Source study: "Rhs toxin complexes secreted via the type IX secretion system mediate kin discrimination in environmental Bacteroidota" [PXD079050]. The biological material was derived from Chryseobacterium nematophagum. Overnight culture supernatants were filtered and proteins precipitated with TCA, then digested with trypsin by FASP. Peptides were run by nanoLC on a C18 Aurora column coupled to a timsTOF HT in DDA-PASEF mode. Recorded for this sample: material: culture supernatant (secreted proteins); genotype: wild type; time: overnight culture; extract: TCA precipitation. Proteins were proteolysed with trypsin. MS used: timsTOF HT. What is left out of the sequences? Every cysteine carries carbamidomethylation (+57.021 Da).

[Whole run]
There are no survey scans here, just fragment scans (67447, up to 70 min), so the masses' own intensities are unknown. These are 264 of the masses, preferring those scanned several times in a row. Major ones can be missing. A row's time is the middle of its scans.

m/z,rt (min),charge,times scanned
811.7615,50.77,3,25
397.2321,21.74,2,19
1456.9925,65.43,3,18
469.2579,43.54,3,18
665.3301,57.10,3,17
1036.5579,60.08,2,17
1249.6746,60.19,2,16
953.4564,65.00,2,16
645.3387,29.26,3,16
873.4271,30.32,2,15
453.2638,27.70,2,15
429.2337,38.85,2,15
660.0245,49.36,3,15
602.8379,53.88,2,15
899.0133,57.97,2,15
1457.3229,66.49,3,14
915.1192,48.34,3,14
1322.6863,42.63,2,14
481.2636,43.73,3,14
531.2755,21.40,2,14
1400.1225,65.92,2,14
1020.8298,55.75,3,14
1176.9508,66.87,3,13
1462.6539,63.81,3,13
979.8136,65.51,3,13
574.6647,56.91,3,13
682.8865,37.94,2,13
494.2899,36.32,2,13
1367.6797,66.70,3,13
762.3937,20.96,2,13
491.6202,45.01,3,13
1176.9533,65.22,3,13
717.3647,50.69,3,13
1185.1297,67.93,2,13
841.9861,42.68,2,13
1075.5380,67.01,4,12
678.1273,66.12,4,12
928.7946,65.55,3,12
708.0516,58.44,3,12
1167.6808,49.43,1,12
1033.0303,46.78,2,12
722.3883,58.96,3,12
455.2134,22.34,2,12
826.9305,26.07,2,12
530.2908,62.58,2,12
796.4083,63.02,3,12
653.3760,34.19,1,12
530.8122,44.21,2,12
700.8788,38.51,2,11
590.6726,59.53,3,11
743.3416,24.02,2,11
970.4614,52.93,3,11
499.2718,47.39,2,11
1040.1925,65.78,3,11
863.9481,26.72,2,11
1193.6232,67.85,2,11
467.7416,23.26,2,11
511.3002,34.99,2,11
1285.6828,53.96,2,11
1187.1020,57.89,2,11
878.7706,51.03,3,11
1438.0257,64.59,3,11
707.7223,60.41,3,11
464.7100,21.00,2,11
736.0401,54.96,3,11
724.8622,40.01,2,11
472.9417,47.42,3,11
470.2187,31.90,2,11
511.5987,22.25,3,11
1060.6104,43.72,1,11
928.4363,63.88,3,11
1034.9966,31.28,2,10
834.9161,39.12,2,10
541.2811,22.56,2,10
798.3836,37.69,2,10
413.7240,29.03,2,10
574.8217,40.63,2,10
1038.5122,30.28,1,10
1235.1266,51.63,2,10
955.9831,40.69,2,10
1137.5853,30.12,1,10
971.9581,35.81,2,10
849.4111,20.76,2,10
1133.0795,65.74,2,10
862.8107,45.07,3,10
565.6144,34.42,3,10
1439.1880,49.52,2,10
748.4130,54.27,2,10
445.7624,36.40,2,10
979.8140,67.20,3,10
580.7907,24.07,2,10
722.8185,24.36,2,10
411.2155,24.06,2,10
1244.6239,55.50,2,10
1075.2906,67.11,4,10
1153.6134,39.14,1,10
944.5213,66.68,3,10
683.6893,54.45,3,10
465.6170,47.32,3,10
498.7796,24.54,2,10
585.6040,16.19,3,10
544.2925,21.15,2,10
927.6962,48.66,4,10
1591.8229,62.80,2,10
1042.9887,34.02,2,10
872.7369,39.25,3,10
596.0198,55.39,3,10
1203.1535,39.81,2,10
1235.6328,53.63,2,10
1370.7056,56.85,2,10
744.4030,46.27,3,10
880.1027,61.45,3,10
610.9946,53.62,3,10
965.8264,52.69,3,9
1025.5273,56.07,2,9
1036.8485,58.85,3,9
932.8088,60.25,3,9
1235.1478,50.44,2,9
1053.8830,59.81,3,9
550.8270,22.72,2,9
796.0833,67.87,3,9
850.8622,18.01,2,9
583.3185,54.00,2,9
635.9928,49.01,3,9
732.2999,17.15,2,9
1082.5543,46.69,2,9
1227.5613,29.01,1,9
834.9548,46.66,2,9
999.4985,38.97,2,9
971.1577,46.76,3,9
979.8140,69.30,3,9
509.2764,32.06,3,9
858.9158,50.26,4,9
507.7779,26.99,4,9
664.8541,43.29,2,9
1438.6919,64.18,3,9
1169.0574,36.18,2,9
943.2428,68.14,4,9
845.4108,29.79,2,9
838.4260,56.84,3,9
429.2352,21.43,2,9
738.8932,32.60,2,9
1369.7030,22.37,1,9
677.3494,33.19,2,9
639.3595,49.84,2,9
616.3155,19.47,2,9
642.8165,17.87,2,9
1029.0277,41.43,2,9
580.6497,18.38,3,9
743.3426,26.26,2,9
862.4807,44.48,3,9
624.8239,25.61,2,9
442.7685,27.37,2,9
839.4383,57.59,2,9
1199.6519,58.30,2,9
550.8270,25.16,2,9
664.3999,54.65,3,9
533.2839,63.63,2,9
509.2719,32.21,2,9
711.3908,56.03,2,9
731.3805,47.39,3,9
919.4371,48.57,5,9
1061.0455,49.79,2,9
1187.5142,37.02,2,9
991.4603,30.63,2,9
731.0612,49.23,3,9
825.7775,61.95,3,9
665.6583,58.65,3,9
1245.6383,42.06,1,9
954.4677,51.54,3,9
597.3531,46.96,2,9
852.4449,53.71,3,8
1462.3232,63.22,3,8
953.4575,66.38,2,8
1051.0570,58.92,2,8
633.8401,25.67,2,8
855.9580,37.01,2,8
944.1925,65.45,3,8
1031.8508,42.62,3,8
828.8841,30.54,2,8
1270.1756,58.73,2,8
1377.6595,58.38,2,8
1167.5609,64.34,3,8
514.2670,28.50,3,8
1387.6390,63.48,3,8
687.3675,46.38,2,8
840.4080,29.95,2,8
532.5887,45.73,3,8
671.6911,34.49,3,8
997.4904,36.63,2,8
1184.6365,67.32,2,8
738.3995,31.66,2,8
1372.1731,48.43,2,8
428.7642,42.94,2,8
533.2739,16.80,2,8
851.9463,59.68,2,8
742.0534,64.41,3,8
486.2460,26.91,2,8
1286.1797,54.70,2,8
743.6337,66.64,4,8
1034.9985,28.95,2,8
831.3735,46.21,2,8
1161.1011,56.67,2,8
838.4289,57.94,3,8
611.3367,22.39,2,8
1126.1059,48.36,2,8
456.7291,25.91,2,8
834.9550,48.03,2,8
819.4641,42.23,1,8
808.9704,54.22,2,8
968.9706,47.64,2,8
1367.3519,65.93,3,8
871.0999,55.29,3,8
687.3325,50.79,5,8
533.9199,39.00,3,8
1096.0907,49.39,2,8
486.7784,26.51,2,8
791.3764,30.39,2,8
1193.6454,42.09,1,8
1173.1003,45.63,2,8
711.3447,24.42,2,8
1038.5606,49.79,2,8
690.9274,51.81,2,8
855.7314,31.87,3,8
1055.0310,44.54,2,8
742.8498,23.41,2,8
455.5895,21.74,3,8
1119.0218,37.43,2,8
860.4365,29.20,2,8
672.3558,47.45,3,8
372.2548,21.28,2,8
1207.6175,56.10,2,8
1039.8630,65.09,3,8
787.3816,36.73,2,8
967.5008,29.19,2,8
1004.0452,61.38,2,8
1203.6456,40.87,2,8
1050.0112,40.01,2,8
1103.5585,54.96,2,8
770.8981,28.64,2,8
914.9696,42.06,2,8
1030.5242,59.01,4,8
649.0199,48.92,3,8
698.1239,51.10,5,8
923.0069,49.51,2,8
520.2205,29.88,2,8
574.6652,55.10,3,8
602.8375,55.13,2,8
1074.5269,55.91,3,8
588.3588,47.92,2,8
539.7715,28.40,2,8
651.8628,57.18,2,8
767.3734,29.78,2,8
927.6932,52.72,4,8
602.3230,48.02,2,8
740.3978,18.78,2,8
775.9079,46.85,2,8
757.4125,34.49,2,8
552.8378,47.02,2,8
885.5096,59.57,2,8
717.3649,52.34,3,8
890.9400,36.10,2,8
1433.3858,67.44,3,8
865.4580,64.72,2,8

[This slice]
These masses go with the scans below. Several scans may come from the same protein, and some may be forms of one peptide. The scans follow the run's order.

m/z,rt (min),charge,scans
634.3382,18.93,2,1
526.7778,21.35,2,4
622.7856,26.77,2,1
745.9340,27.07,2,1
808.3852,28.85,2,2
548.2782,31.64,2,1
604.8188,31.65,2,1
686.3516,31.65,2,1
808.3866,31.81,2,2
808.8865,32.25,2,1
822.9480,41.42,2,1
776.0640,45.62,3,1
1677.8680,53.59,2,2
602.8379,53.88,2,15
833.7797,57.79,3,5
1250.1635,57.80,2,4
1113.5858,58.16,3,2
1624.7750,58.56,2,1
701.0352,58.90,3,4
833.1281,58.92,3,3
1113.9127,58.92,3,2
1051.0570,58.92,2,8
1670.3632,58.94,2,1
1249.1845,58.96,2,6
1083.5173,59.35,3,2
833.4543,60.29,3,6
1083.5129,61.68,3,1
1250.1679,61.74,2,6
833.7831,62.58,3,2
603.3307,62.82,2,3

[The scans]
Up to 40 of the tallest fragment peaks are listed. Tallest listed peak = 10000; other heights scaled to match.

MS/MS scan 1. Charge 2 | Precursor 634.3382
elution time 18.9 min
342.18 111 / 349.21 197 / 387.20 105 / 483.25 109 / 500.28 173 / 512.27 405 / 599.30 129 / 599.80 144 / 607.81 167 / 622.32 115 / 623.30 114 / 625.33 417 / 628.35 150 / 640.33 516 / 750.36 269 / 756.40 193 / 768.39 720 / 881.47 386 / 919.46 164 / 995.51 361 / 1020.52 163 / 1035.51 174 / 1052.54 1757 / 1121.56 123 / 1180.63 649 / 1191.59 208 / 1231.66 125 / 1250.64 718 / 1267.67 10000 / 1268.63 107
Best match: SKGNLQQYTTK
Certainty: 98%
Peak annotations:
y3	349.21
b4	387.20
b5-NH3	483.25
b5	500.28
y4	512.27
y5-H2O	622.32
y5-NH3	623.30
precursor-H2O^2+	625.33
b6	628.35
y5	640.33
b7	756.40
y6	768.39
y7	881.47
b8	919.46
y8	995.51
b9	1020.52
y9-NH3	1035.51
y9	1052.54
b10	1121.56
y10	1180.63
precursor	1267.67

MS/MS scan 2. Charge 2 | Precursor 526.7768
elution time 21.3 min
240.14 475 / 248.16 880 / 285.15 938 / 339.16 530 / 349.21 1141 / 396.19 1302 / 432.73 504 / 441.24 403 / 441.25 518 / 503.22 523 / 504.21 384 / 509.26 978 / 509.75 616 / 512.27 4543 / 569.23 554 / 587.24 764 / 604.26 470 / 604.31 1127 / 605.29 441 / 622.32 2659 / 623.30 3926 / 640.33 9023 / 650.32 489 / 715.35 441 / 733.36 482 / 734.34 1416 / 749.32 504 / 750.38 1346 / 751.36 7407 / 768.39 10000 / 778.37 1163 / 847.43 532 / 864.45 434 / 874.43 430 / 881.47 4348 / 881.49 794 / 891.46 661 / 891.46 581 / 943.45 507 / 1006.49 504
Compared with scan 1, the neutral mass is about 215.12 Da lighter. Shared peaks include scan 1's y3, y4, y5, y6 and y7. Shifted by that mass: that scan's b5 to 285.15 (b3 here).
Best match: GNLQQYTTK
Certainty: 98%
Peak annotations:
y2	248.16
b3	285.15
y3	349.21
b4-NH3	396.19
y7-NH3^2+	432.73
y7^2+	441.24
y4	512.27
y5-H2O	622.32
y5-NH3	623.30
y5	640.33
y6-H2O	750.38
y6-NH3	751.36
y6	768.39
y7-NH3	864.45
y7	881.47

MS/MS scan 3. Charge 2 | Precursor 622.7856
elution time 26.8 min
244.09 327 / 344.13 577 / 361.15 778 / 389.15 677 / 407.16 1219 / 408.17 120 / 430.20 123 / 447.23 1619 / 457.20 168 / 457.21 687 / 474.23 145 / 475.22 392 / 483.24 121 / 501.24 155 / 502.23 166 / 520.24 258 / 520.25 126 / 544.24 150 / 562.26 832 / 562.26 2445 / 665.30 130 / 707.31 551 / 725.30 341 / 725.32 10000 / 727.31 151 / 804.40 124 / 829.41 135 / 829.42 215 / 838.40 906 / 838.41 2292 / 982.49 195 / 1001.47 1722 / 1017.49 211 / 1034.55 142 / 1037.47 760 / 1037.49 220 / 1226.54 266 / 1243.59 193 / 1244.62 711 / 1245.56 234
Best match: ENYIYDSANR
Certainty: 99%
Peak annotations:
b2	244.09
b3-H2O	389.15
b3	407.16
y4-NH3	430.20
y4	447.23
y8^2+	501.24
b4-H2O	502.23
b4	520.24
y5-H2O	544.24
y5	562.26
b5-H2O	665.30
y6-H2O	707.31
y6	725.32
y7	838.41
y8	1001.47

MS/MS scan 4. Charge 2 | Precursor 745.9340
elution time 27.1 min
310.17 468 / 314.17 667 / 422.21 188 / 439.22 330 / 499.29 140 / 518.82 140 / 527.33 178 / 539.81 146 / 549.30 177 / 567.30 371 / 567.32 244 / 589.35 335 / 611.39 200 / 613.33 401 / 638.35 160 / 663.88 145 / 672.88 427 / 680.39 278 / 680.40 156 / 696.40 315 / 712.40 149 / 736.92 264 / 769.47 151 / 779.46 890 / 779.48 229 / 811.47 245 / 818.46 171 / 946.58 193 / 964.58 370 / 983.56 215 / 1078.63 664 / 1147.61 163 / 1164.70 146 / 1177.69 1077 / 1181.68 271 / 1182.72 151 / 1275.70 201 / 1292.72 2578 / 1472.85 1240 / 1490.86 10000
Best match: VVDVNGKVLKEYK
Certainty: 99%
Peak annotations:
y2	310.17
b3	314.17
y3	439.22
y4-H2O	549.30
y4	567.32
y10^2+	589.35
y11-NH3^2+	638.35
b12-H2O^2+	663.88
b12^2+	672.88
y5	680.40
y12^2+	696.40
b7	712.40
precursor-H2O^2+	736.92
y6	779.46
b8	811.47
y8-H2O	946.58
y8	964.58
y9	1078.63
y10	1177.69
b11	1181.68
y11-NH3	1275.70
y11	1292.72
precursor	1490.86

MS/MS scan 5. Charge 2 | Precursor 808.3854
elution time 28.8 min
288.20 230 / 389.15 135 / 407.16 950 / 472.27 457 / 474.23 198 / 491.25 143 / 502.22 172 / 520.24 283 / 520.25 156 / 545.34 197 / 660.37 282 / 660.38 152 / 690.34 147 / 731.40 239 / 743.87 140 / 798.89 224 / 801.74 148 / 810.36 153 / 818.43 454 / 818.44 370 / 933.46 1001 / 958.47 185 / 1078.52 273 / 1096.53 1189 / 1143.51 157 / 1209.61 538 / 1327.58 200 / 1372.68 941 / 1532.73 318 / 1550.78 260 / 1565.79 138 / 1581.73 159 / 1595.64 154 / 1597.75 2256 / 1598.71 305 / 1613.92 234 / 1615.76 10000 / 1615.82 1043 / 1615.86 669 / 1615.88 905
Relative to scan 3, the neutral mass is about 371.20 Da heavier. The peaks in common include scan 3's b3 and b4. Moved by the same mass: that scan's y4 to 818.44 (y7 here), y5 to 933.46 (y8 here), y6 to 1096.53 (y9 here), y7 to 1209.61 (y10 here), y8 to 1372.68 (y11 here).
Best match: ENYIYDSAN(deam)RLEK
Certainty: 95%
Peak annotations:
b3-H2O	389.15
b3	407.16
b4-H2O	502.22
b4	520.24
y4	545.34
y5	660.37
y6	731.40
y12^2+	743.87
y7	818.44
y8	933.46
y9-H2O	1078.52
y9	1096.53
y10	1209.61
y11	1372.68
precursor	1615.76

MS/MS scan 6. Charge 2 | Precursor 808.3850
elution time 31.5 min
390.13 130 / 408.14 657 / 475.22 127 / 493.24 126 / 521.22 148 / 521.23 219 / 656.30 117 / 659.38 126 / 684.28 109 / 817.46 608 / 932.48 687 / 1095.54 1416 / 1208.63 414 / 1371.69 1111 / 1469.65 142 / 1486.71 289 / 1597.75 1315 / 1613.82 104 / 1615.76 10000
Best match: EN(deam)YIYDSANRLEK
Certainty: 98%
Peak annotations:
b3-H2O	390.13
b3	408.14
b4	521.22
y5	659.38
b5	684.28
y7	817.46
y8	932.48
y9	1095.54
y10	1208.63
y11	1371.69
b12	1469.65
y12	1486.71
precursor	1615.76

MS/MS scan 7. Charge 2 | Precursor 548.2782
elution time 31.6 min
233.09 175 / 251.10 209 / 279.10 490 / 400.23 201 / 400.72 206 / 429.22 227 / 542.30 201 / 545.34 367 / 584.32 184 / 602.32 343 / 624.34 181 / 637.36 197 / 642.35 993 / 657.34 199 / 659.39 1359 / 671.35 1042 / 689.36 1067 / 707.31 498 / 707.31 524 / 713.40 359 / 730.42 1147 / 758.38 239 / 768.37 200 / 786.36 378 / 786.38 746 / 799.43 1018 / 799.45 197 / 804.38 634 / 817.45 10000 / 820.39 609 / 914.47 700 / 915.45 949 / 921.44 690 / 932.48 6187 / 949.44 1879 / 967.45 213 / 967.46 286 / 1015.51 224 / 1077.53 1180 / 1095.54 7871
Against scan 6, this peptide measures about 520.21 Da lighter. Recurring here: that scan's y5, y7 and y8. Moved by the same mass: scan 6's b12 to 949.44 (b8 here).
Best match: YDSANRLEK
Certainty: 99%
Peak annotations:
a2	251.10
b2	279.10
y7-H2O^2+	400.23
y7-NH3^2+	400.72
int(SANR)	429.22
y4	545.34
y5-NH3	642.35
y5	659.39
b6	707.31
y6-NH3	713.40
y6	730.42
y7-H2O	799.43
y7	817.45
b7	820.39
y8-H2O	914.47
y8-NH3	915.45
a8	921.44
y8	932.48
b8	949.44
precursor	1095.54

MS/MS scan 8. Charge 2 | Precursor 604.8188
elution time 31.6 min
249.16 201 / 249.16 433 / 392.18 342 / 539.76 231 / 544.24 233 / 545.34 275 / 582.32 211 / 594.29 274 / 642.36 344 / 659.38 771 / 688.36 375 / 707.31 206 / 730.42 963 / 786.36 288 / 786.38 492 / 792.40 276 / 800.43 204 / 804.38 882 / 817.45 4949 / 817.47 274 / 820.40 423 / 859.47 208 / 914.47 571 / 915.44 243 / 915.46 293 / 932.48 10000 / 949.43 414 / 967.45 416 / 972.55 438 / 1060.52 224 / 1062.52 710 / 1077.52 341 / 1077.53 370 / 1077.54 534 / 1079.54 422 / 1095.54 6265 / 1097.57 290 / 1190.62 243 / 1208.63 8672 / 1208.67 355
Relative to scan 7, the neutral mass is about 113.08 Da heavier. The peaks in common include that scan's y4, y5, y6, y7 and y8. Shifted by that mass: that scan's b2 to 392.18 (b3 here), b6 to 820.40 (b7 here), b8 to 1062.52 (b9 here).
Best match: IYDSANRLEK
Certainty: 95%
Peak annotations:
a2	249.16
b3	392.18
y9-NH3^2+	539.76
y4	545.34
y5-NH3	642.36
y5	659.38
y6	730.42
a7	792.40
y7-NH3	800.43
y7	817.45
b7	820.40
y8-H2O	914.47
y8	932.48
b9	1062.52
y9-H2O	1077.53
y9	1095.54
precursor	1208.63

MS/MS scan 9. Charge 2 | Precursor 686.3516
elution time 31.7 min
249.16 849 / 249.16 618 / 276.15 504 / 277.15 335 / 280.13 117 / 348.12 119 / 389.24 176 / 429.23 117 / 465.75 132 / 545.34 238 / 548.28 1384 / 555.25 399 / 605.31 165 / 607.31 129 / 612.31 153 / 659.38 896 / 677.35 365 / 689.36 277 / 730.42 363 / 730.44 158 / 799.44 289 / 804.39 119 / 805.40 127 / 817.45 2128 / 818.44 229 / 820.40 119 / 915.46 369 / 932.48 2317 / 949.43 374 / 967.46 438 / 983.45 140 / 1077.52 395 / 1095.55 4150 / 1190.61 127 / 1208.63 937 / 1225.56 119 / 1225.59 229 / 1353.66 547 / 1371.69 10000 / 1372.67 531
Against scan 8, this peptide measures about 163.07 Da heavier. The peaks in common include that scan's y4, y5, y6, y7, y8 and y9. Shifted by that mass: scan 8's b3 to 555.25 (b4 here), b7 to 983.45 (b8 here), b9 to 1225.59 (b10 here).
Best match: YIYDSANRLEK
Certainty: 99%
Peak annotations:
a2	249.16
y2	276.15
b2	277.15
y3	389.24
y4	545.34
y9^2+	548.28
b4	555.25
y5	659.38
precursor-H2O^2+	677.35
y6	730.42
y7-H2O	799.44
y7	817.45
y8-NH3	915.46
y8	932.48
b8	983.45
y9-H2O	1077.52
y9	1095.55
y10-H2O	1190.61
y10	1208.63
b10	1225.59
precursor	1371.69

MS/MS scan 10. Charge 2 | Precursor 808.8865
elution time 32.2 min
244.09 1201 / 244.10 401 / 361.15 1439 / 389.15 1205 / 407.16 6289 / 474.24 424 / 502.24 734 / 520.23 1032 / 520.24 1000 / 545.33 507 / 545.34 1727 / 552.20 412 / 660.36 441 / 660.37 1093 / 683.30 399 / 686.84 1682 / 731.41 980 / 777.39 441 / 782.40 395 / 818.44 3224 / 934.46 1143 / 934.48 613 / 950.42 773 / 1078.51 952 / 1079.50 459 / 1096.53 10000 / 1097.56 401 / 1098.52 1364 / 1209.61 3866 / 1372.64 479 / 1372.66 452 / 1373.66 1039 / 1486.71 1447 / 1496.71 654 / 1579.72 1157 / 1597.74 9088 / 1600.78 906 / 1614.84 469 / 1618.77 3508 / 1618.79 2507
Best match: ENYIYDSAN(deam)RLEK selected as M+1
Certainty: 90%
Peak annotations:
b2	244.09
b3-H2O	389.15
b3	407.16
b4-H2O	502.24
b4	520.24
y4	545.34
y5	660.36
b5	683.30
y11^2+	686.84
y6	731.41
y7	818.44
y9-H2O	1078.51
y9-NH3	1079.50
y9	1096.53
y10	1209.61
y11	1372.66
y11 iso1	1373.66
y12	1486.71

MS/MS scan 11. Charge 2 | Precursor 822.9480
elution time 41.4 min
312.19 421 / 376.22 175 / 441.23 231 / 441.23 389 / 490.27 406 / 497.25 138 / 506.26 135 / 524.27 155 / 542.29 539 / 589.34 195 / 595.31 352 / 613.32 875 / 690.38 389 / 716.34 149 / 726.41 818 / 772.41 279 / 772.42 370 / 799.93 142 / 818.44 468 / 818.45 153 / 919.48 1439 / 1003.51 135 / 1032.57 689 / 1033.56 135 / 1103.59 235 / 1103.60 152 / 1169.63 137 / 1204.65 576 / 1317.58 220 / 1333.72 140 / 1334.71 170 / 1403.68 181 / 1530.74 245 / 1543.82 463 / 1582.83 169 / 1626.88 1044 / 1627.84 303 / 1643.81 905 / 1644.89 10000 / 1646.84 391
Best match: TPLETAITQTVNGTAK
Certainty: 99%
Peak annotations:
b3	312.19
y4	376.22
b4	441.23
y5	490.27
b5-H2O	524.27
b5	542.29
y6	589.34
b6-H2O	595.31
b6	613.32
y7	690.38
b7	726.41
y15^2+	772.42
y8	818.44
y9	919.48
y10	1032.57
y11	1103.60
y12	1204.65
y13	1333.72
y15	1543.82
precursor	1644.89

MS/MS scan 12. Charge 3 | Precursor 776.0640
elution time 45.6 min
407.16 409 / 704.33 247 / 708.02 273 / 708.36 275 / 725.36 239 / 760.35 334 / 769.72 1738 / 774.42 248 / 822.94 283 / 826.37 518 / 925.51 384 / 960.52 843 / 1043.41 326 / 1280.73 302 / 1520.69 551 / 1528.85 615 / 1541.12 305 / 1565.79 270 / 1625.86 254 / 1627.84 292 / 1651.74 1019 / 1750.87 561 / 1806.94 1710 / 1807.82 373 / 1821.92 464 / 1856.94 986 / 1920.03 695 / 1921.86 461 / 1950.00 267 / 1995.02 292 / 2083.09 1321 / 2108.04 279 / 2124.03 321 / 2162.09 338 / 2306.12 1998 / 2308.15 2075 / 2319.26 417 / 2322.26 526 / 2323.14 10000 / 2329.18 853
Relative to scan 3, the neutral mass is about 1081.61 Da heavier. The peaks in common include that scan's b3. Moved by the same mass: scan 3's y4 to 1528.85 (y14 here), y6 to 1806.94 (y16 here), y7 to 1920.03 (y17 here), y8 to 2083.09 (y18 here).
Best match: ENYIYDSANRLEKVVDVNGK
Certainty: 60%
Peak annotations:
b3	407.16
y17^2+	960.52
y14	1528.85
y15-H2O	1625.86
y16	1806.94
y17	1920.03
y18	2083.09
Probable co-eluting peptide: NTNHPSYNDIIEFKLENFK, 3+, precursor 775.05. Ions: y7 925.51, b9 1043.41, y10 1280.73, y15 1856.94, y17 2108.04

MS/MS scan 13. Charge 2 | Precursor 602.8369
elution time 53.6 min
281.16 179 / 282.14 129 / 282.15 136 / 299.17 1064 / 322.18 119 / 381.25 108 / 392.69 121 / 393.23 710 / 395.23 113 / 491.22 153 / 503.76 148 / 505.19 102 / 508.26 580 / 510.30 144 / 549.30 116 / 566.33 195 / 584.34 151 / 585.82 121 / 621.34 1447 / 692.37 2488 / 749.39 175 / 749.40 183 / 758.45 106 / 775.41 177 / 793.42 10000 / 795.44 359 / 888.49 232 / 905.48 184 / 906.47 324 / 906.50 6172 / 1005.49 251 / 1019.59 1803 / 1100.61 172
Best match: NALITALDAFR
Certainty: 99%
Peak annotations:
b3-H2O	281.16
b3-NH3	282.14
b3	299.17
y2	322.18
y3	393.23
b4-NH3	395.23
y4-NH3	491.22
y4	508.26
y9^2+	510.30
b6-H2O	566.33
b6	584.34
y5	621.34
y6	692.37
y7-H2O	775.41
y7	793.42
b8-NH3	795.44
y8-H2O	888.49
y8	906.50
y9	1019.59

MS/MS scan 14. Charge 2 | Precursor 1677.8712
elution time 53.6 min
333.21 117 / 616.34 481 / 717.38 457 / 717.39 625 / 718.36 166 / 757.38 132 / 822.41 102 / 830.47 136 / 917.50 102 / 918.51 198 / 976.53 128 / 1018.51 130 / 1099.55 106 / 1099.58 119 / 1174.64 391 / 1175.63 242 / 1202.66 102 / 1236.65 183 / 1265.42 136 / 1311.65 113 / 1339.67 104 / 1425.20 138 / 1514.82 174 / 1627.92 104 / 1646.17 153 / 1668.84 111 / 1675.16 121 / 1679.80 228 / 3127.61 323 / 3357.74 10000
Best match: NLPALM(ox)TTQITTYTYNPQIGVTSITPTSGVR
Certainty: 90%
Peak annotations:
y6	616.34
y7	717.39
b7	757.38
y8	830.47
y9	917.50
y19-H2O^2+	1018.51
b10	1099.58
y12	1174.64
precursor-H2O^2+	1668.84
y29	3127.61

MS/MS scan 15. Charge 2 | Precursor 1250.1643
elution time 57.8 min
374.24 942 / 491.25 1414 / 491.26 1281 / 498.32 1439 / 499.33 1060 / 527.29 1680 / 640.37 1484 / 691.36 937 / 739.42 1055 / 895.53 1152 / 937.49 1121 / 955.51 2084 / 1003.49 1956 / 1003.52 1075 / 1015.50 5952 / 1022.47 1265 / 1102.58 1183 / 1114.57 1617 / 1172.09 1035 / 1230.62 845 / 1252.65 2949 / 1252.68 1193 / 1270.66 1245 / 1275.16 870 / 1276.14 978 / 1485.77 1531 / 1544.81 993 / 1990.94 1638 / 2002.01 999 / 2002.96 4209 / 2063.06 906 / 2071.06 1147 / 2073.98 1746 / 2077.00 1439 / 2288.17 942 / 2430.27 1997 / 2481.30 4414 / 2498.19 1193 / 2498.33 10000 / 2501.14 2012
Best match: LINAN(deam)IVDTPLETAITQTVN(deam)GTAK
Certainty: 35%
Alternative assignments: LIN(deam)ANIVDTPLETAITQTVN(deam)GTAK - 20%
The fragments leave the site open.
Peak annotations (first sequence):
y5	491.25
b5	527.29
b6	640.37
y7	691.36
b9-H2O	937.49
b9	955.51
y15	1544.81
y20-NH3	2071.06

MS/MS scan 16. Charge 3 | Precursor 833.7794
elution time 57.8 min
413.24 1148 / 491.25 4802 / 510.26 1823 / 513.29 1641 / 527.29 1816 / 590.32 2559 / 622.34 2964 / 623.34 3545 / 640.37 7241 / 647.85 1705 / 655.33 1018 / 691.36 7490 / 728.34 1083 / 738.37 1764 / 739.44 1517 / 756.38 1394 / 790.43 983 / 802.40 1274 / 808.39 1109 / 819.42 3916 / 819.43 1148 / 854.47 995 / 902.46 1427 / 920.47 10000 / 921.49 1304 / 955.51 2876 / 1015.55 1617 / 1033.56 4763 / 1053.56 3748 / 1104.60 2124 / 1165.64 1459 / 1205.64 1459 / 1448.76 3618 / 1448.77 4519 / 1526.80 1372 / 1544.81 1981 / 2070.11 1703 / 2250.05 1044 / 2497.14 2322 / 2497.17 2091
Best match: LIN(deam)ANIVDTPLETAITQTVN(deam)GTAK
Certainty: 90%
Peak annotations:
b4	413.24
y5	491.25
b5-NH3	510.26
y6	590.32
b6-NH3	623.34
b6	640.37
y7	691.36
b7	739.44
y8-NH3	802.40
y8	819.42
b8	854.47
y9-H2O	902.46
y9	920.47
y18-H2O^2+	921.49
b9	955.51
y10-H2O	1015.55
y10	1033.56
y11	1104.60
b11	1165.64
y12	1205.64
b14-H2O	1448.76
y15-H2O	1526.80
y15	1544.81

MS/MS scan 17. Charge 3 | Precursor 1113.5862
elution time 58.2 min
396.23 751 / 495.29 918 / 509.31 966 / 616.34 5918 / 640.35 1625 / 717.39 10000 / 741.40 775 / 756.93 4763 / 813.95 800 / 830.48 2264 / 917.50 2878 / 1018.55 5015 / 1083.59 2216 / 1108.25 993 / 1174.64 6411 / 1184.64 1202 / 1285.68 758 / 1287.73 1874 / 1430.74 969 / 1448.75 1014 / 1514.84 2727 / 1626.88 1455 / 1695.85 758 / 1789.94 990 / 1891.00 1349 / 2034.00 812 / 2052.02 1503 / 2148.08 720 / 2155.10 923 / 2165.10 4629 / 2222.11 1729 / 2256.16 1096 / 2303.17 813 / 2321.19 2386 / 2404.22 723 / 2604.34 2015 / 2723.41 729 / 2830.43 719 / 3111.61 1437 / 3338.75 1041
Compared with scan 14, the neutral mass is about 15.99 Da lighter. Shared peaks include that scan's y6, y7, y8, y9 and y12. Moved by the same mass: scan 14's b7 to 741.40, b10 to 1083.59, y29 to 3111.61.
Best match: NLPALMTTQITTYTYNPQIGVTSITPTSGVR
Certainty: 99%
Peak annotations:
b4	396.23
int(PQIGV)	495.29
b5	509.31
y6	616.34
b6	640.35
y7	717.39
b7	741.40
y15^2+	756.93
y16^2+	813.95
y8	830.48
y9	917.50
y10	1018.55
b10	1083.59
y12	1174.64
b11	1184.64
b12	1285.68
y13	1287.73
b13-H2O	1430.74
b13	1448.75
y16	1626.88
y17	1789.94
y18	1891.00
b18-H2O	2034.00
b18	2052.02
b19-NH3	2148.08
y20	2155.10
b19	2165.10
b20	2222.11
y21	2256.16
b21-H2O	2303.17
b21	2321.19
b22-H2O	2404.22
b24-H2O	2604.34
b25	2723.41
y26	2830.43
y29	3111.61
precursor	3338.75

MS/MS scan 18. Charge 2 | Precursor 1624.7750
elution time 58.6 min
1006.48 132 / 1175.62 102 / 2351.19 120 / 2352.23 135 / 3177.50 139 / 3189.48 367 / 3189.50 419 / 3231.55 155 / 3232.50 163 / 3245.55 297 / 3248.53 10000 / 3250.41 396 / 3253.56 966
Best match: IEGAMYNQVSGFITGIASASDTDAVQGTETSK
Certainty: 60%
Peak annotations:
b9	1006.48
precursor	3248.53

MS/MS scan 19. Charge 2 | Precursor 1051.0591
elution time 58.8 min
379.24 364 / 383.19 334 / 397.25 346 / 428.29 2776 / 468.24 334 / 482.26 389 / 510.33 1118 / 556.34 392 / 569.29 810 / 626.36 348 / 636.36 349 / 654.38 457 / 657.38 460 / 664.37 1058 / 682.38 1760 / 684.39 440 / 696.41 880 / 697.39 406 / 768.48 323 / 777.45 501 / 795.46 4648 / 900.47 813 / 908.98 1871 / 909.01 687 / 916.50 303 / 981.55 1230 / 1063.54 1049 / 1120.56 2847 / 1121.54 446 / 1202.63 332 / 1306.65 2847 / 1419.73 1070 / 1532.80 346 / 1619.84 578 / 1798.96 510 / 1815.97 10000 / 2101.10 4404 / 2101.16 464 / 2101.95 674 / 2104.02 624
Best match: DGIPVSLIWGYDQTQPIAK
Certainty: 99%
Peak annotations:
b4	383.19
int(IPVS)	397.25
y4	428.29
b5	482.26
int(PVSLI)	510.33
y5	556.34
b6	569.29
a7	654.38
y6	657.38
b7-H2O	664.37
b7	682.38
int(PVSLIW)	696.41
b8-H2O	777.45
b8	795.46
y8	900.47
b9	981.55
y9	1063.54
y10	1120.56
y11	1306.65
y12	1419.73
y13	1532.80
y14	1619.84
y16-NH3	1798.96
y16	1815.97
precursor	2101.10

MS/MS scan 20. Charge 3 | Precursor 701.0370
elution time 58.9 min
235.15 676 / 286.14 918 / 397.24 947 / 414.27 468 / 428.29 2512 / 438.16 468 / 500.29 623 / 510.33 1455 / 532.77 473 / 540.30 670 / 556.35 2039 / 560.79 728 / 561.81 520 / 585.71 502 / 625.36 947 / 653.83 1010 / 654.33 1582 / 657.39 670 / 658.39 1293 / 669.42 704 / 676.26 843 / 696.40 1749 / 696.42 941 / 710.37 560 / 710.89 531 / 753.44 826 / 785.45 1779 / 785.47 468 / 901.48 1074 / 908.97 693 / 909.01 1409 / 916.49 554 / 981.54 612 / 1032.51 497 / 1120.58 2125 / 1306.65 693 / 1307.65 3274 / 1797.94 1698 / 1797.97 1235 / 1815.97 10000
Same neutral mass as scan 19, in a different charge state and at about the same time. Shared peaks include that scan's b9, y4, y5, y6, y10, y11 and y16.
Best match: DGIPVSLIWGYDQTQPIAK
Certainty: 90%
Peak annotations:
b3	286.14
y4	428.29
int(SLIW)	500.29
int(PVSLI)	510.33
y5	556.35
y10^2+	560.79
y11^2+	653.83
y11^2+ iso1	654.33
y6	657.39
y12^2+	710.37
y7	785.45
b9	981.54
y10	1120.58
y11	1306.65
y16-H2O	1797.94
y16	1815.97

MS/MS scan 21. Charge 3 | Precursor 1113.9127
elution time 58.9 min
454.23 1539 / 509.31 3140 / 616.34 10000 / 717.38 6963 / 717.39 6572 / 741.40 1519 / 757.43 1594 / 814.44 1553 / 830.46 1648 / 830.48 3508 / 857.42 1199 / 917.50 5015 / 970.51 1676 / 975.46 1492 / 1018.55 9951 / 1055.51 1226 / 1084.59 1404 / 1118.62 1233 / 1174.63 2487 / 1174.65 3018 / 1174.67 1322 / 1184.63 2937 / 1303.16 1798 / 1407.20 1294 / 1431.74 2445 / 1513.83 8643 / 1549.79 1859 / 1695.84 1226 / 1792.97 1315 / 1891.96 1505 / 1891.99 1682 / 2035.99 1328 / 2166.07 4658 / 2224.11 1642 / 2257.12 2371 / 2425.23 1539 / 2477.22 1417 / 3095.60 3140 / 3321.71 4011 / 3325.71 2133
Compared with scan 17, this peptide measures about 0.98 Da heavier. Shared peaks include scan 17's b7, b11, y6, y7, y8, y9, y10 and y12. Shifted by that mass, divided by the ion's charge: that scan's b19 to 2166.07, y15^2+ to 757.43, y16^2+ to 814.44, y18 to 1891.96, y21 to 2257.12.
Best match: NLPALMTTQITTYTYNPQ(deam)IGVTSITPTSGVR
Certainty: 95%
Peak annotations:
b5	509.31
y6	616.34
y7	717.38
b7	741.40
y15^2+	757.43
y16^2+	814.44
y8	830.48
y9	917.50
b9	970.51
y10	1018.55
y12	1174.65
b11	1184.63
y26-H2O^2+	1407.20
b13-NH3	1431.74
y15	1513.83
b14	1549.79
b15-NH3	1695.84
y18	1891.96
b18-NH3	2035.99
b19	2166.07
y21	2257.12
y29-NH3	3095.60

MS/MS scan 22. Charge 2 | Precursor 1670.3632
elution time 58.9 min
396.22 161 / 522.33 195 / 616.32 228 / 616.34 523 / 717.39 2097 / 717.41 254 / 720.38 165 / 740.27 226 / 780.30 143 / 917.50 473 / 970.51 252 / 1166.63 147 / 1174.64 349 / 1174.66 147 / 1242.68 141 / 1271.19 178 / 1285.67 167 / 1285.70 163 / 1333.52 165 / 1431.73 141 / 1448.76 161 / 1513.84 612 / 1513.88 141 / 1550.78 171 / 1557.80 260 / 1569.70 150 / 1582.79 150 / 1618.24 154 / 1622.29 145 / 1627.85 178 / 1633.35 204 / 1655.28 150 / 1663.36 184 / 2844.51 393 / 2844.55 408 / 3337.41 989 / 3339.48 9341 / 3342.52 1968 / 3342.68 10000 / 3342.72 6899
Same neutral mass as scan 21, in a different charge state and at about the same time. Shared peaks include that scan's b9, y6, y7, y9, y12 and y15.
Best match: NLPALMTTQITTYTYNPQ(deam)IGVTSITPTSGVR
Certainty: 85%
Peak annotations:
b4	396.22
y6	616.34
y7	717.39
y9	917.50
b9	970.51
b11-H2O	1166.63
y12	1174.64
b12	1285.67
b13-NH3	1431.73
b13	1448.76
y15	1513.84
y16	1627.85

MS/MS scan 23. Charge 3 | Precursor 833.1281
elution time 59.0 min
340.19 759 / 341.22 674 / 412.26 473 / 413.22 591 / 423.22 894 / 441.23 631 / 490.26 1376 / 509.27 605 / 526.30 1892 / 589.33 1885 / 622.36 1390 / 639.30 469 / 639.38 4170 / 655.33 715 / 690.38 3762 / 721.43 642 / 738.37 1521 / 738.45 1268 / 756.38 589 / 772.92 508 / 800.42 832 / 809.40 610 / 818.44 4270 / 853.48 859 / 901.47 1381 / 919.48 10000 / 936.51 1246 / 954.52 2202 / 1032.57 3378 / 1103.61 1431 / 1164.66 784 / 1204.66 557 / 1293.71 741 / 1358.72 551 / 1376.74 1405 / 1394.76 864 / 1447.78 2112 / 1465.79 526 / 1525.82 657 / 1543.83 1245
Compared with scan 11, the neutral mass is about 852.48 Da heavier. Recurring here: that scan's y6, y7, y8, y9, y10, y11, y12 and y15. Moved by the same mass: that scan's b3 to 1164.66 (b11 here), b4 to 1293.71 (b12 here), b5 to 1394.76 (b13 here), b6 to 1465.79 (b14 here).
Best match: LINANIVDTPLETAITQTVNGTAK
Certainty: 99%
Peak annotations:
int(PLE)	340.19
b3	341.22
b4	412.26
int(INAN)	413.22
int(TPLE)	441.23
y5	490.26
b5-NH3	509.27
b5	526.30
y6	589.33
b6-NH3	622.36
b6	639.38
y7	690.38
b7-NH3	721.43
b7	738.45
y8-H2O	800.42
y8	818.44
b8	853.48
y9-H2O	901.47
y9	919.48
b9	954.52
y10	1032.57
y11	1103.61
b11	1164.66
y12	1204.66
b12	1293.71
b13-H2O	1376.74
b13	1394.76
b14-H2O	1447.78
b14	1465.79
y15-H2O	1525.82
y15	1543.83

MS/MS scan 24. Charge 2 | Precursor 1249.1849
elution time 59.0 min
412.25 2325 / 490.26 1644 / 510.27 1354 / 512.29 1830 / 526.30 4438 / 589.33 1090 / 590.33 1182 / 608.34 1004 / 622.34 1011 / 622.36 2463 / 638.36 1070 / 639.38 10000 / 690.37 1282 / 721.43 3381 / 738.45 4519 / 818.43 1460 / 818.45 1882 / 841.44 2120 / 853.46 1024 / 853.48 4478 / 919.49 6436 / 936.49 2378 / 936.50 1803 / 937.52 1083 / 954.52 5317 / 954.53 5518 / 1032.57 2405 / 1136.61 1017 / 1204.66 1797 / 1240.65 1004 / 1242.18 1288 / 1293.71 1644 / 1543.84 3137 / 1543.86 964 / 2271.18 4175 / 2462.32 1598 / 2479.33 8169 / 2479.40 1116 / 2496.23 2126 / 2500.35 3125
The same neutral mass as scan 23, at another charge and at about the same time. Recurring here: scan 23's b12, y5, y6, y8, y9, y10, y12 and y15.
Best match: LINANIVDTPLETAITQTVNGTAK
Certainty: 99%
Peak annotations:
b4	412.25
y5	490.26
b5	526.30
y6	589.33
b6-NH3	622.36
b6	639.38
b7-NH3	721.43
b7	738.45
y8	818.43
b8	853.48
y9	919.49
b9-H2O	936.50
b9	954.53
y10	1032.57
y12	1204.66
precursor-NH3^2+	1240.65
b12	1293.71
y15	1543.84
y22	2271.18

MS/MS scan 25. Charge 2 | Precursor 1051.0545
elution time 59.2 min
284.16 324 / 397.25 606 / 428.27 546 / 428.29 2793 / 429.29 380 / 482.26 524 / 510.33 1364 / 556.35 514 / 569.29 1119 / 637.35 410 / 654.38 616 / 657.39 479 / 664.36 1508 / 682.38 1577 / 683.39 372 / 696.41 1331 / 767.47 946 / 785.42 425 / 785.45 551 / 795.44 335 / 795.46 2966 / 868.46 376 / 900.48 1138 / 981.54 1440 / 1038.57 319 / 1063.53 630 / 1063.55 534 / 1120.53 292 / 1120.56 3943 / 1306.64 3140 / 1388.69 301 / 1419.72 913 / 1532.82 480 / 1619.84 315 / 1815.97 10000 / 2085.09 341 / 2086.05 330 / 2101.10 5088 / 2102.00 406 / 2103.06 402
Same neutral mass as scan 20, at another charge and at about the same time. The peaks in common include that scan's b9, y4, y5, y6, y7, y10, y11 and y16.
Best match: DGIPVSLIWGYDQTQPIAK
Certainty: 99%
Peak annotations:
int(PVS)	284.16
int(IPVS)	397.25
y4	428.29
b5	482.26
int(PVSLI)	510.33
y5	556.35
b6	569.29
a7	654.38
y6	657.39
b7-H2O	664.36
b7	682.38
int(PVSLIW)	696.41
a8	767.47
y7	785.45
b8	795.46
y8	900.48
b9	981.54
b10	1038.57
y9	1063.55
y10	1120.56
y11	1306.64
y12	1419.72
y13	1532.82
y14	1619.84
y16	1815.97
precursor	2101.10

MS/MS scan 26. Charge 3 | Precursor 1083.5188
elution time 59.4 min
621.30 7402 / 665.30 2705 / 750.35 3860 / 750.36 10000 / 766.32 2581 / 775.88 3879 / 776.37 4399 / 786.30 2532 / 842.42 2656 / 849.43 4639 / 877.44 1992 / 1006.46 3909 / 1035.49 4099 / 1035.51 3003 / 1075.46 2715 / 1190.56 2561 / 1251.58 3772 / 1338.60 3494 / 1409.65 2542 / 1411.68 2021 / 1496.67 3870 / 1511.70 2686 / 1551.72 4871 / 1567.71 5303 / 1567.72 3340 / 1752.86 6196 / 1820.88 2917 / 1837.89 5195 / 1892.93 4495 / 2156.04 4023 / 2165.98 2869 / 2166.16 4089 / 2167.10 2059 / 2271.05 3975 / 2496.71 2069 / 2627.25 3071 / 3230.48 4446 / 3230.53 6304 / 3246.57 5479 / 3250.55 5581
Best match: IEGAMYNQVSGFITGIASASDTDAVQGTETSK
Certainty: 90%
Peak annotations:
b6	665.30
y7	750.36
y8	849.43
b9	1006.46
y10	1035.49
y12	1251.58
y13	1338.60
y14	1409.65
y15	1496.67
b15-NH3	1551.72
y16	1567.71
b17	1752.86
b19-H2O	1892.93
y22	2156.04
b26	2627.25

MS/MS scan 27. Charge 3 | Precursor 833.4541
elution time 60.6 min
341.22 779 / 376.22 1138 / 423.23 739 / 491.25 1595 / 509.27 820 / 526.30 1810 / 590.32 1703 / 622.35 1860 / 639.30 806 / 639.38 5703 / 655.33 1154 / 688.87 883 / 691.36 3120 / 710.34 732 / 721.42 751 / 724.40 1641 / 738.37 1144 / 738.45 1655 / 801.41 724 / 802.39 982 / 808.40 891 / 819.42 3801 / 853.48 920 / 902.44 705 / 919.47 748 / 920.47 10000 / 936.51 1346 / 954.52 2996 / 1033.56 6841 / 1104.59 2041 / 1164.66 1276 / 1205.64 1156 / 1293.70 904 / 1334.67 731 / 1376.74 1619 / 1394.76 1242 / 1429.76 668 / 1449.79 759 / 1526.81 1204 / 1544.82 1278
Relative to scan 16, the neutral mass is about 0.98 Da lighter. The peaks in common include scan 16's y6, y7, y8, y9, y10, y11, y12 and y15. Moved by the same mass: that scan's b6 to 639.38, b7 to 738.45, b8 to 853.48, b9 to 954.52, b11 to 1164.66.
Best match: LINANIVDTPLETAITQTVN(deam)GTAK
Certainty: 98%
Peak annotations:
b3	341.22
y4	376.22
y5	491.25
b5-NH3	509.27
b5	526.30
y6	590.32
b6-NH3	622.35
b6	639.38
y7	691.36
b7-NH3	721.42
y14^2+	724.40
b7	738.45
y8-H2O	801.41
y8-NH3	802.39
y8	819.42
b8	853.48
y9-H2O	902.44
y9	920.47
b9-H2O	936.51
b9	954.52
y10	1033.56
y11	1104.59
b11	1164.66
y12	1205.64
b12	1293.70
y13	1334.67
b13-H2O	1376.74
b13	1394.76
y14-H2O	1429.76
y15-H2O	1526.81
y15	1544.82

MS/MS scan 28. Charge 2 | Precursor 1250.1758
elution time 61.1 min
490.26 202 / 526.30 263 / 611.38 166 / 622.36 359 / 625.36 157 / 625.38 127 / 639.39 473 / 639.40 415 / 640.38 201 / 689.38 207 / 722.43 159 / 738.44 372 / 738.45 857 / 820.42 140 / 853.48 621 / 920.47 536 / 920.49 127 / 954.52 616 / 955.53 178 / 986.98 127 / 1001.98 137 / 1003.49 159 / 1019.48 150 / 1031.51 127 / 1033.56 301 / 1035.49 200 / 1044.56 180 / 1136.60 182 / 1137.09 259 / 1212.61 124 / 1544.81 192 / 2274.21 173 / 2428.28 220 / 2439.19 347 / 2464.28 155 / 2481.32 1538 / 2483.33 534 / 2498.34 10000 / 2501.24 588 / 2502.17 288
Best match: LINANIVDTPLETAITQ(deam)TVNGTAK selected as M+1
Certainty: 90%
Peak annotations:
y5	490.26
b5	526.30
a6	611.38
b6-NH3	622.36
b6	639.39
b7	738.45
b8	853.48
y9	920.47
b9	954.52
y10	1033.56
y22^2+	1136.60
y15	1544.81
precursor	2498.34

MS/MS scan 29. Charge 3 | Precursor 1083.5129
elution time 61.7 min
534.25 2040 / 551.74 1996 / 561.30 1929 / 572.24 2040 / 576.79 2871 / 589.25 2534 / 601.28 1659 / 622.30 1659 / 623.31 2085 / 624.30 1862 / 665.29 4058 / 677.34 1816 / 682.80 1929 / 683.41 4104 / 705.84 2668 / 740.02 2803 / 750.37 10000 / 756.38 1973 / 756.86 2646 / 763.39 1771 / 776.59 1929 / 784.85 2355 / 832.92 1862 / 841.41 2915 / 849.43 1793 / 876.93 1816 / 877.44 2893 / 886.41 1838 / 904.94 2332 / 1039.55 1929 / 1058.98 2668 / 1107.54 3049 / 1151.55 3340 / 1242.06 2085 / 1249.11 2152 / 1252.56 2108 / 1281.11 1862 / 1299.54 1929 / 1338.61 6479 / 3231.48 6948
The same precursor as scan 26, but 2 min later. Shared peaks include that scan's b6, y7, y8 and y13.
Best match: IEGAMYNQVSGFITGIASASDTDAVQGTETSK
Certainty: 60%
Peak annotations:
y6	622.30
b6	665.29
y7	750.37
y8	849.43
y13	1338.61

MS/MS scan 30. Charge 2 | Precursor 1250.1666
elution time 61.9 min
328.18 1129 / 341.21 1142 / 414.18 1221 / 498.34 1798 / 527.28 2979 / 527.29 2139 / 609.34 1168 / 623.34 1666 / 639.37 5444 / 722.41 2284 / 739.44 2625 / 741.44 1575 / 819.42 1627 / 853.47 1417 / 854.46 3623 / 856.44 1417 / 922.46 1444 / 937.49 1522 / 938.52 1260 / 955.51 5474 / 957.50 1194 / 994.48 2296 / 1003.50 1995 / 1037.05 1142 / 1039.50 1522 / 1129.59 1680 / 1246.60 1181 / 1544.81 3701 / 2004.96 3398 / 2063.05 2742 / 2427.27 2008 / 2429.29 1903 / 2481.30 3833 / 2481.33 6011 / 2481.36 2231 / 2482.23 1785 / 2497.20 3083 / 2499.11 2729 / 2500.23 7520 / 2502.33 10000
Same neutral mass as scan 16, in a different charge state, but 4 min later. A modification may sit on another residue here, which would move the fragments between the two sites. The peaks in common include that scan's b7, b8, b9, y8 and y15.
Best match: LINAN(deam)IVDTPLETAITQTVN(deam)GTAK
Certainty: 60%
Alternative assignments: LINAN(deam)IVDTPLETAITQ(deam)TVNGTAK - 20%
The fragments leave the site open.
Peak annotations (first sequence):
b3	341.21
b5	527.28
b6-NH3	623.34
b7-NH3	722.41
b7	739.44
y8	819.42
b8	854.46
b9-H2O	937.49
b9	955.51
y15	1544.81

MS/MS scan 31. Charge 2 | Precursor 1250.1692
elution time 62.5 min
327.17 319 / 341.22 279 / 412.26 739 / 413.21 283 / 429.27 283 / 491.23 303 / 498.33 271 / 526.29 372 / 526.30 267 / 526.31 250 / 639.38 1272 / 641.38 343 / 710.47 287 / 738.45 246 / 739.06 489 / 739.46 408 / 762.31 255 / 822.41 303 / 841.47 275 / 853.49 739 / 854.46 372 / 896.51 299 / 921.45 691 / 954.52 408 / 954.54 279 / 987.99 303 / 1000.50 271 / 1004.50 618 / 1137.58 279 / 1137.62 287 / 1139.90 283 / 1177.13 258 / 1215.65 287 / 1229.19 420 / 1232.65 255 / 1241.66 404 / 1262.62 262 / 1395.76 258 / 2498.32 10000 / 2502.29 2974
Best match: LINANIVDTPLETAITQ(deam)TVN(deam)GTAK
Certainty: 30%
Peak annotations:
b3	341.22
b4	412.26
b5	526.30
b6	639.38
b7	738.45
b8	853.49
y9	921.45
b9	954.52
precursor-NH3^2+	1241.66

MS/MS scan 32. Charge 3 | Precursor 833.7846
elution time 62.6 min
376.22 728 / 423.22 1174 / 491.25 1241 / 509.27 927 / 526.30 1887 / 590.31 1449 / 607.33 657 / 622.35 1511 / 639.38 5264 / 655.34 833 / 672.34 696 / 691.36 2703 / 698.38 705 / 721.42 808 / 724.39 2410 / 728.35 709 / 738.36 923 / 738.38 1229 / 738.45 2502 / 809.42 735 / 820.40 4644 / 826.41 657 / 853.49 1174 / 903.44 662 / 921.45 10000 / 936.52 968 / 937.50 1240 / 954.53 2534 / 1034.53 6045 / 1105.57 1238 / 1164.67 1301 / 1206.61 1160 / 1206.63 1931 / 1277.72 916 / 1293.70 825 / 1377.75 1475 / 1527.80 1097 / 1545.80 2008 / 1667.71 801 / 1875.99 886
Same precursor as scan 16, but 5 min later. A modification may sit on another residue here, which would move the fragments between the two sites. The peaks in common include scan 16's y5, y6 and y7.
Best match: LINANIVDTPLETAITQ(deam)TVN(deam)GTAK
Certainty: 99%
Peak annotations:
y4	376.22
y5	491.25
b5-NH3	509.27
b5	526.30
y6	590.31
b6-NH3	622.35
b6	639.38
y7	691.36
b7-NH3	721.42
b7	738.45
y8	820.40
b8	853.49
y9-H2O	903.44
y9	921.45
b9-H2O	936.52
b9-NH3	937.50
b9	954.53
y10	1034.53
y11	1105.57
b11	1164.67
y12	1206.63
b12	1293.70
b13-NH3	1377.75
y15-H2O	1527.80
y15	1545.80

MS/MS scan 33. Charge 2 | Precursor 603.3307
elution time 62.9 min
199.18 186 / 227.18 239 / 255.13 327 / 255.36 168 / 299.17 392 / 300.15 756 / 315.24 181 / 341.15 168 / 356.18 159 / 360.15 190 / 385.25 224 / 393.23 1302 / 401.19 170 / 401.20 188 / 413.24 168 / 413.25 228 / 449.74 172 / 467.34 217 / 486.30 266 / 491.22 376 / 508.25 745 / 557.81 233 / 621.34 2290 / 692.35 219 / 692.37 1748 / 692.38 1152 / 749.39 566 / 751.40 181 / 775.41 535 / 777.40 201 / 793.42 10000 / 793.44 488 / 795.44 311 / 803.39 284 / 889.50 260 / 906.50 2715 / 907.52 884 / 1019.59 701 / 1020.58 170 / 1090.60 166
Against scan 13, the neutral mass is about 0.99 Da heavier. Shared peaks include scan 13's y3, y4, y5, y6, y7, y8 and y9. Moved by the same mass: that scan's b3 to 300.15.
Best match: N(deam)ALITALDAFR
Certainty: 95%
Peak annotations:
int(LI-CO)	199.18
int(LI)	227.18
b3	300.15
y3	393.23
b4	413.24
y4-NH3	491.22
y4	508.25
y5	621.34
y6	692.38
y7-H2O	775.41
y7	793.42
b8-H2O	795.44
y8-NH3	889.50
y8	906.50
y9	1019.59

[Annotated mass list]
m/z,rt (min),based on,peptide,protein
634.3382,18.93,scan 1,SKGNLQQYTTK,RHS repeat protein (A0A3M7L862)
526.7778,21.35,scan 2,GNLQQYTTK,RHS repeat protein (A0A3M7L862)
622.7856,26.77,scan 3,ENYIYDSANR,RHS repeat protein (A0A3M7L862)
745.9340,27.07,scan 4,VVDVNGKVLKEYK,RHS repeat protein (A0A3M7L862)
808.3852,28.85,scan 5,ENYIYDSAN(deam)RLEK,RHS repeat protein (A0A3M7L862)
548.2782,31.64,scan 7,YDSANRLEK,RHS repeat protein (A0A3M7L862)
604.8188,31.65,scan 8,IYDSANRLEK,RHS repeat protein (A0A3M7L862)
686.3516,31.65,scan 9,YIYDSANRLEK,RHS repeat protein (A0A3M7L862)
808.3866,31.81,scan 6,EN(deam)YIYDSANRLEK,RHS repeat protein (A0A3M7L862)
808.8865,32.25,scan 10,ENYIYDSAN(deam)RLEK selected as M+1,RHS repeat protein (A0A3M7L862)
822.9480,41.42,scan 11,TPLETAITQTVNGTAK,RHS repeat protein (A0A3M7L862)
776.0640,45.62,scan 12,ENYIYDSANRLEKVVDVNGK (uncertain),"RHS repeat protein (A0A3M7L862), if the peptide is right"
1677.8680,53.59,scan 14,NLPALM(ox)TTQITTYTYNPQIGVTSITPTSGVR,RHS repeat protein (A0A3M7L862)
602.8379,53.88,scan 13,NALITALDAFR,RHS repeat protein (A0A3M7L862)
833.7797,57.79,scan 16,LIN(deam)ANIVDTPLETAITQTVN(deam)GTAK,RHS repeat protein (A0A3M7L862)
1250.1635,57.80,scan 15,LINAN(deam)IVDTPLETAITQTVN(deam)GTAK (only a guess),"RHS repeat protein (A0A3M7L862), if the peptide is right"
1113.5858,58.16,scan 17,NLPALMTTQITTYTYNPQIGVTSITPTSGVR,RHS repeat protein (A0A3M7L862)
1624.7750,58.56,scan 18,IEGAMYNQVSGFITGIASASDTDAVQGTETSK (uncertain),"RHS repeat protein (A0A3M7L862), if the peptide is right"
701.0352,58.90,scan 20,DGIPVSLIWGYDQTQPIAK,RHS repeat protein (A0A3M7L862)
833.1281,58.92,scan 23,LINANIVDTPLETAITQTVNGTAK,RHS repeat protein (A0A3M7L862)
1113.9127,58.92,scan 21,NLPALMTTQITTYTYNPQ(deam)IGVTSITPTSGVR,RHS repeat protein (A0A3M7L862)
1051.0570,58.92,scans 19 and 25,DGIPVSLIWGYDQTQPIAK,RHS repeat protein (A0A3M7L862)
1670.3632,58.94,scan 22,NLPALMTTQITTYTYNPQ(deam)IGVTSITPTSGVR,RHS repeat protein (A0A3M7L862)
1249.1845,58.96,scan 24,LINANIVDTPLETAITQTVNGTAK,RHS repeat protein (A0A3M7L862)
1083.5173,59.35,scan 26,IEGAMYNQVSGFITGIASASDTDAVQGTETSK,RHS repeat protein (A0A3M7L862)
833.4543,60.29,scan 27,LINANIVDTPLETAITQTVN(deam)GTAK,RHS repeat protein (A0A3M7L862)
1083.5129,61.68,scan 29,IEGAMYNQVSGFITGIASASDTDAVQGTETSK (uncertain),"RHS repeat protein (A0A3M7L862), if the peptide is right"
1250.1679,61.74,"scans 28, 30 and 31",LINANIVDTPLETAITQ(deam)TVNGTAK selected as M+1,RHS repeat protein (A0A3M7L862)
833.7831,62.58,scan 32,LINANIVDTPLETAITQ(deam)TVN(deam)GTAK,RHS repeat protein (A0A3M7L862)
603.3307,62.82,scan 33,N(deam)ALITALDAFR,RHS repeat protein (A0A3M7L862)

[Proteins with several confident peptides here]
- Scans 1, 2, 3, 4, 5, 6, 7, 8, 9, 10, 11, 13, 14, 16, 17, 19, 20, 21, 22, 23, 24, 25, 26, 27, 28, 32 and 33: 14 peptides of RHS repeat protein (D1632_15390, A0A3M7L862). These scans cover residues 817-840 and 880-1009 of its 1014 residues. Scans 12, 15, 18, 29, 30 and 31 may belong here too.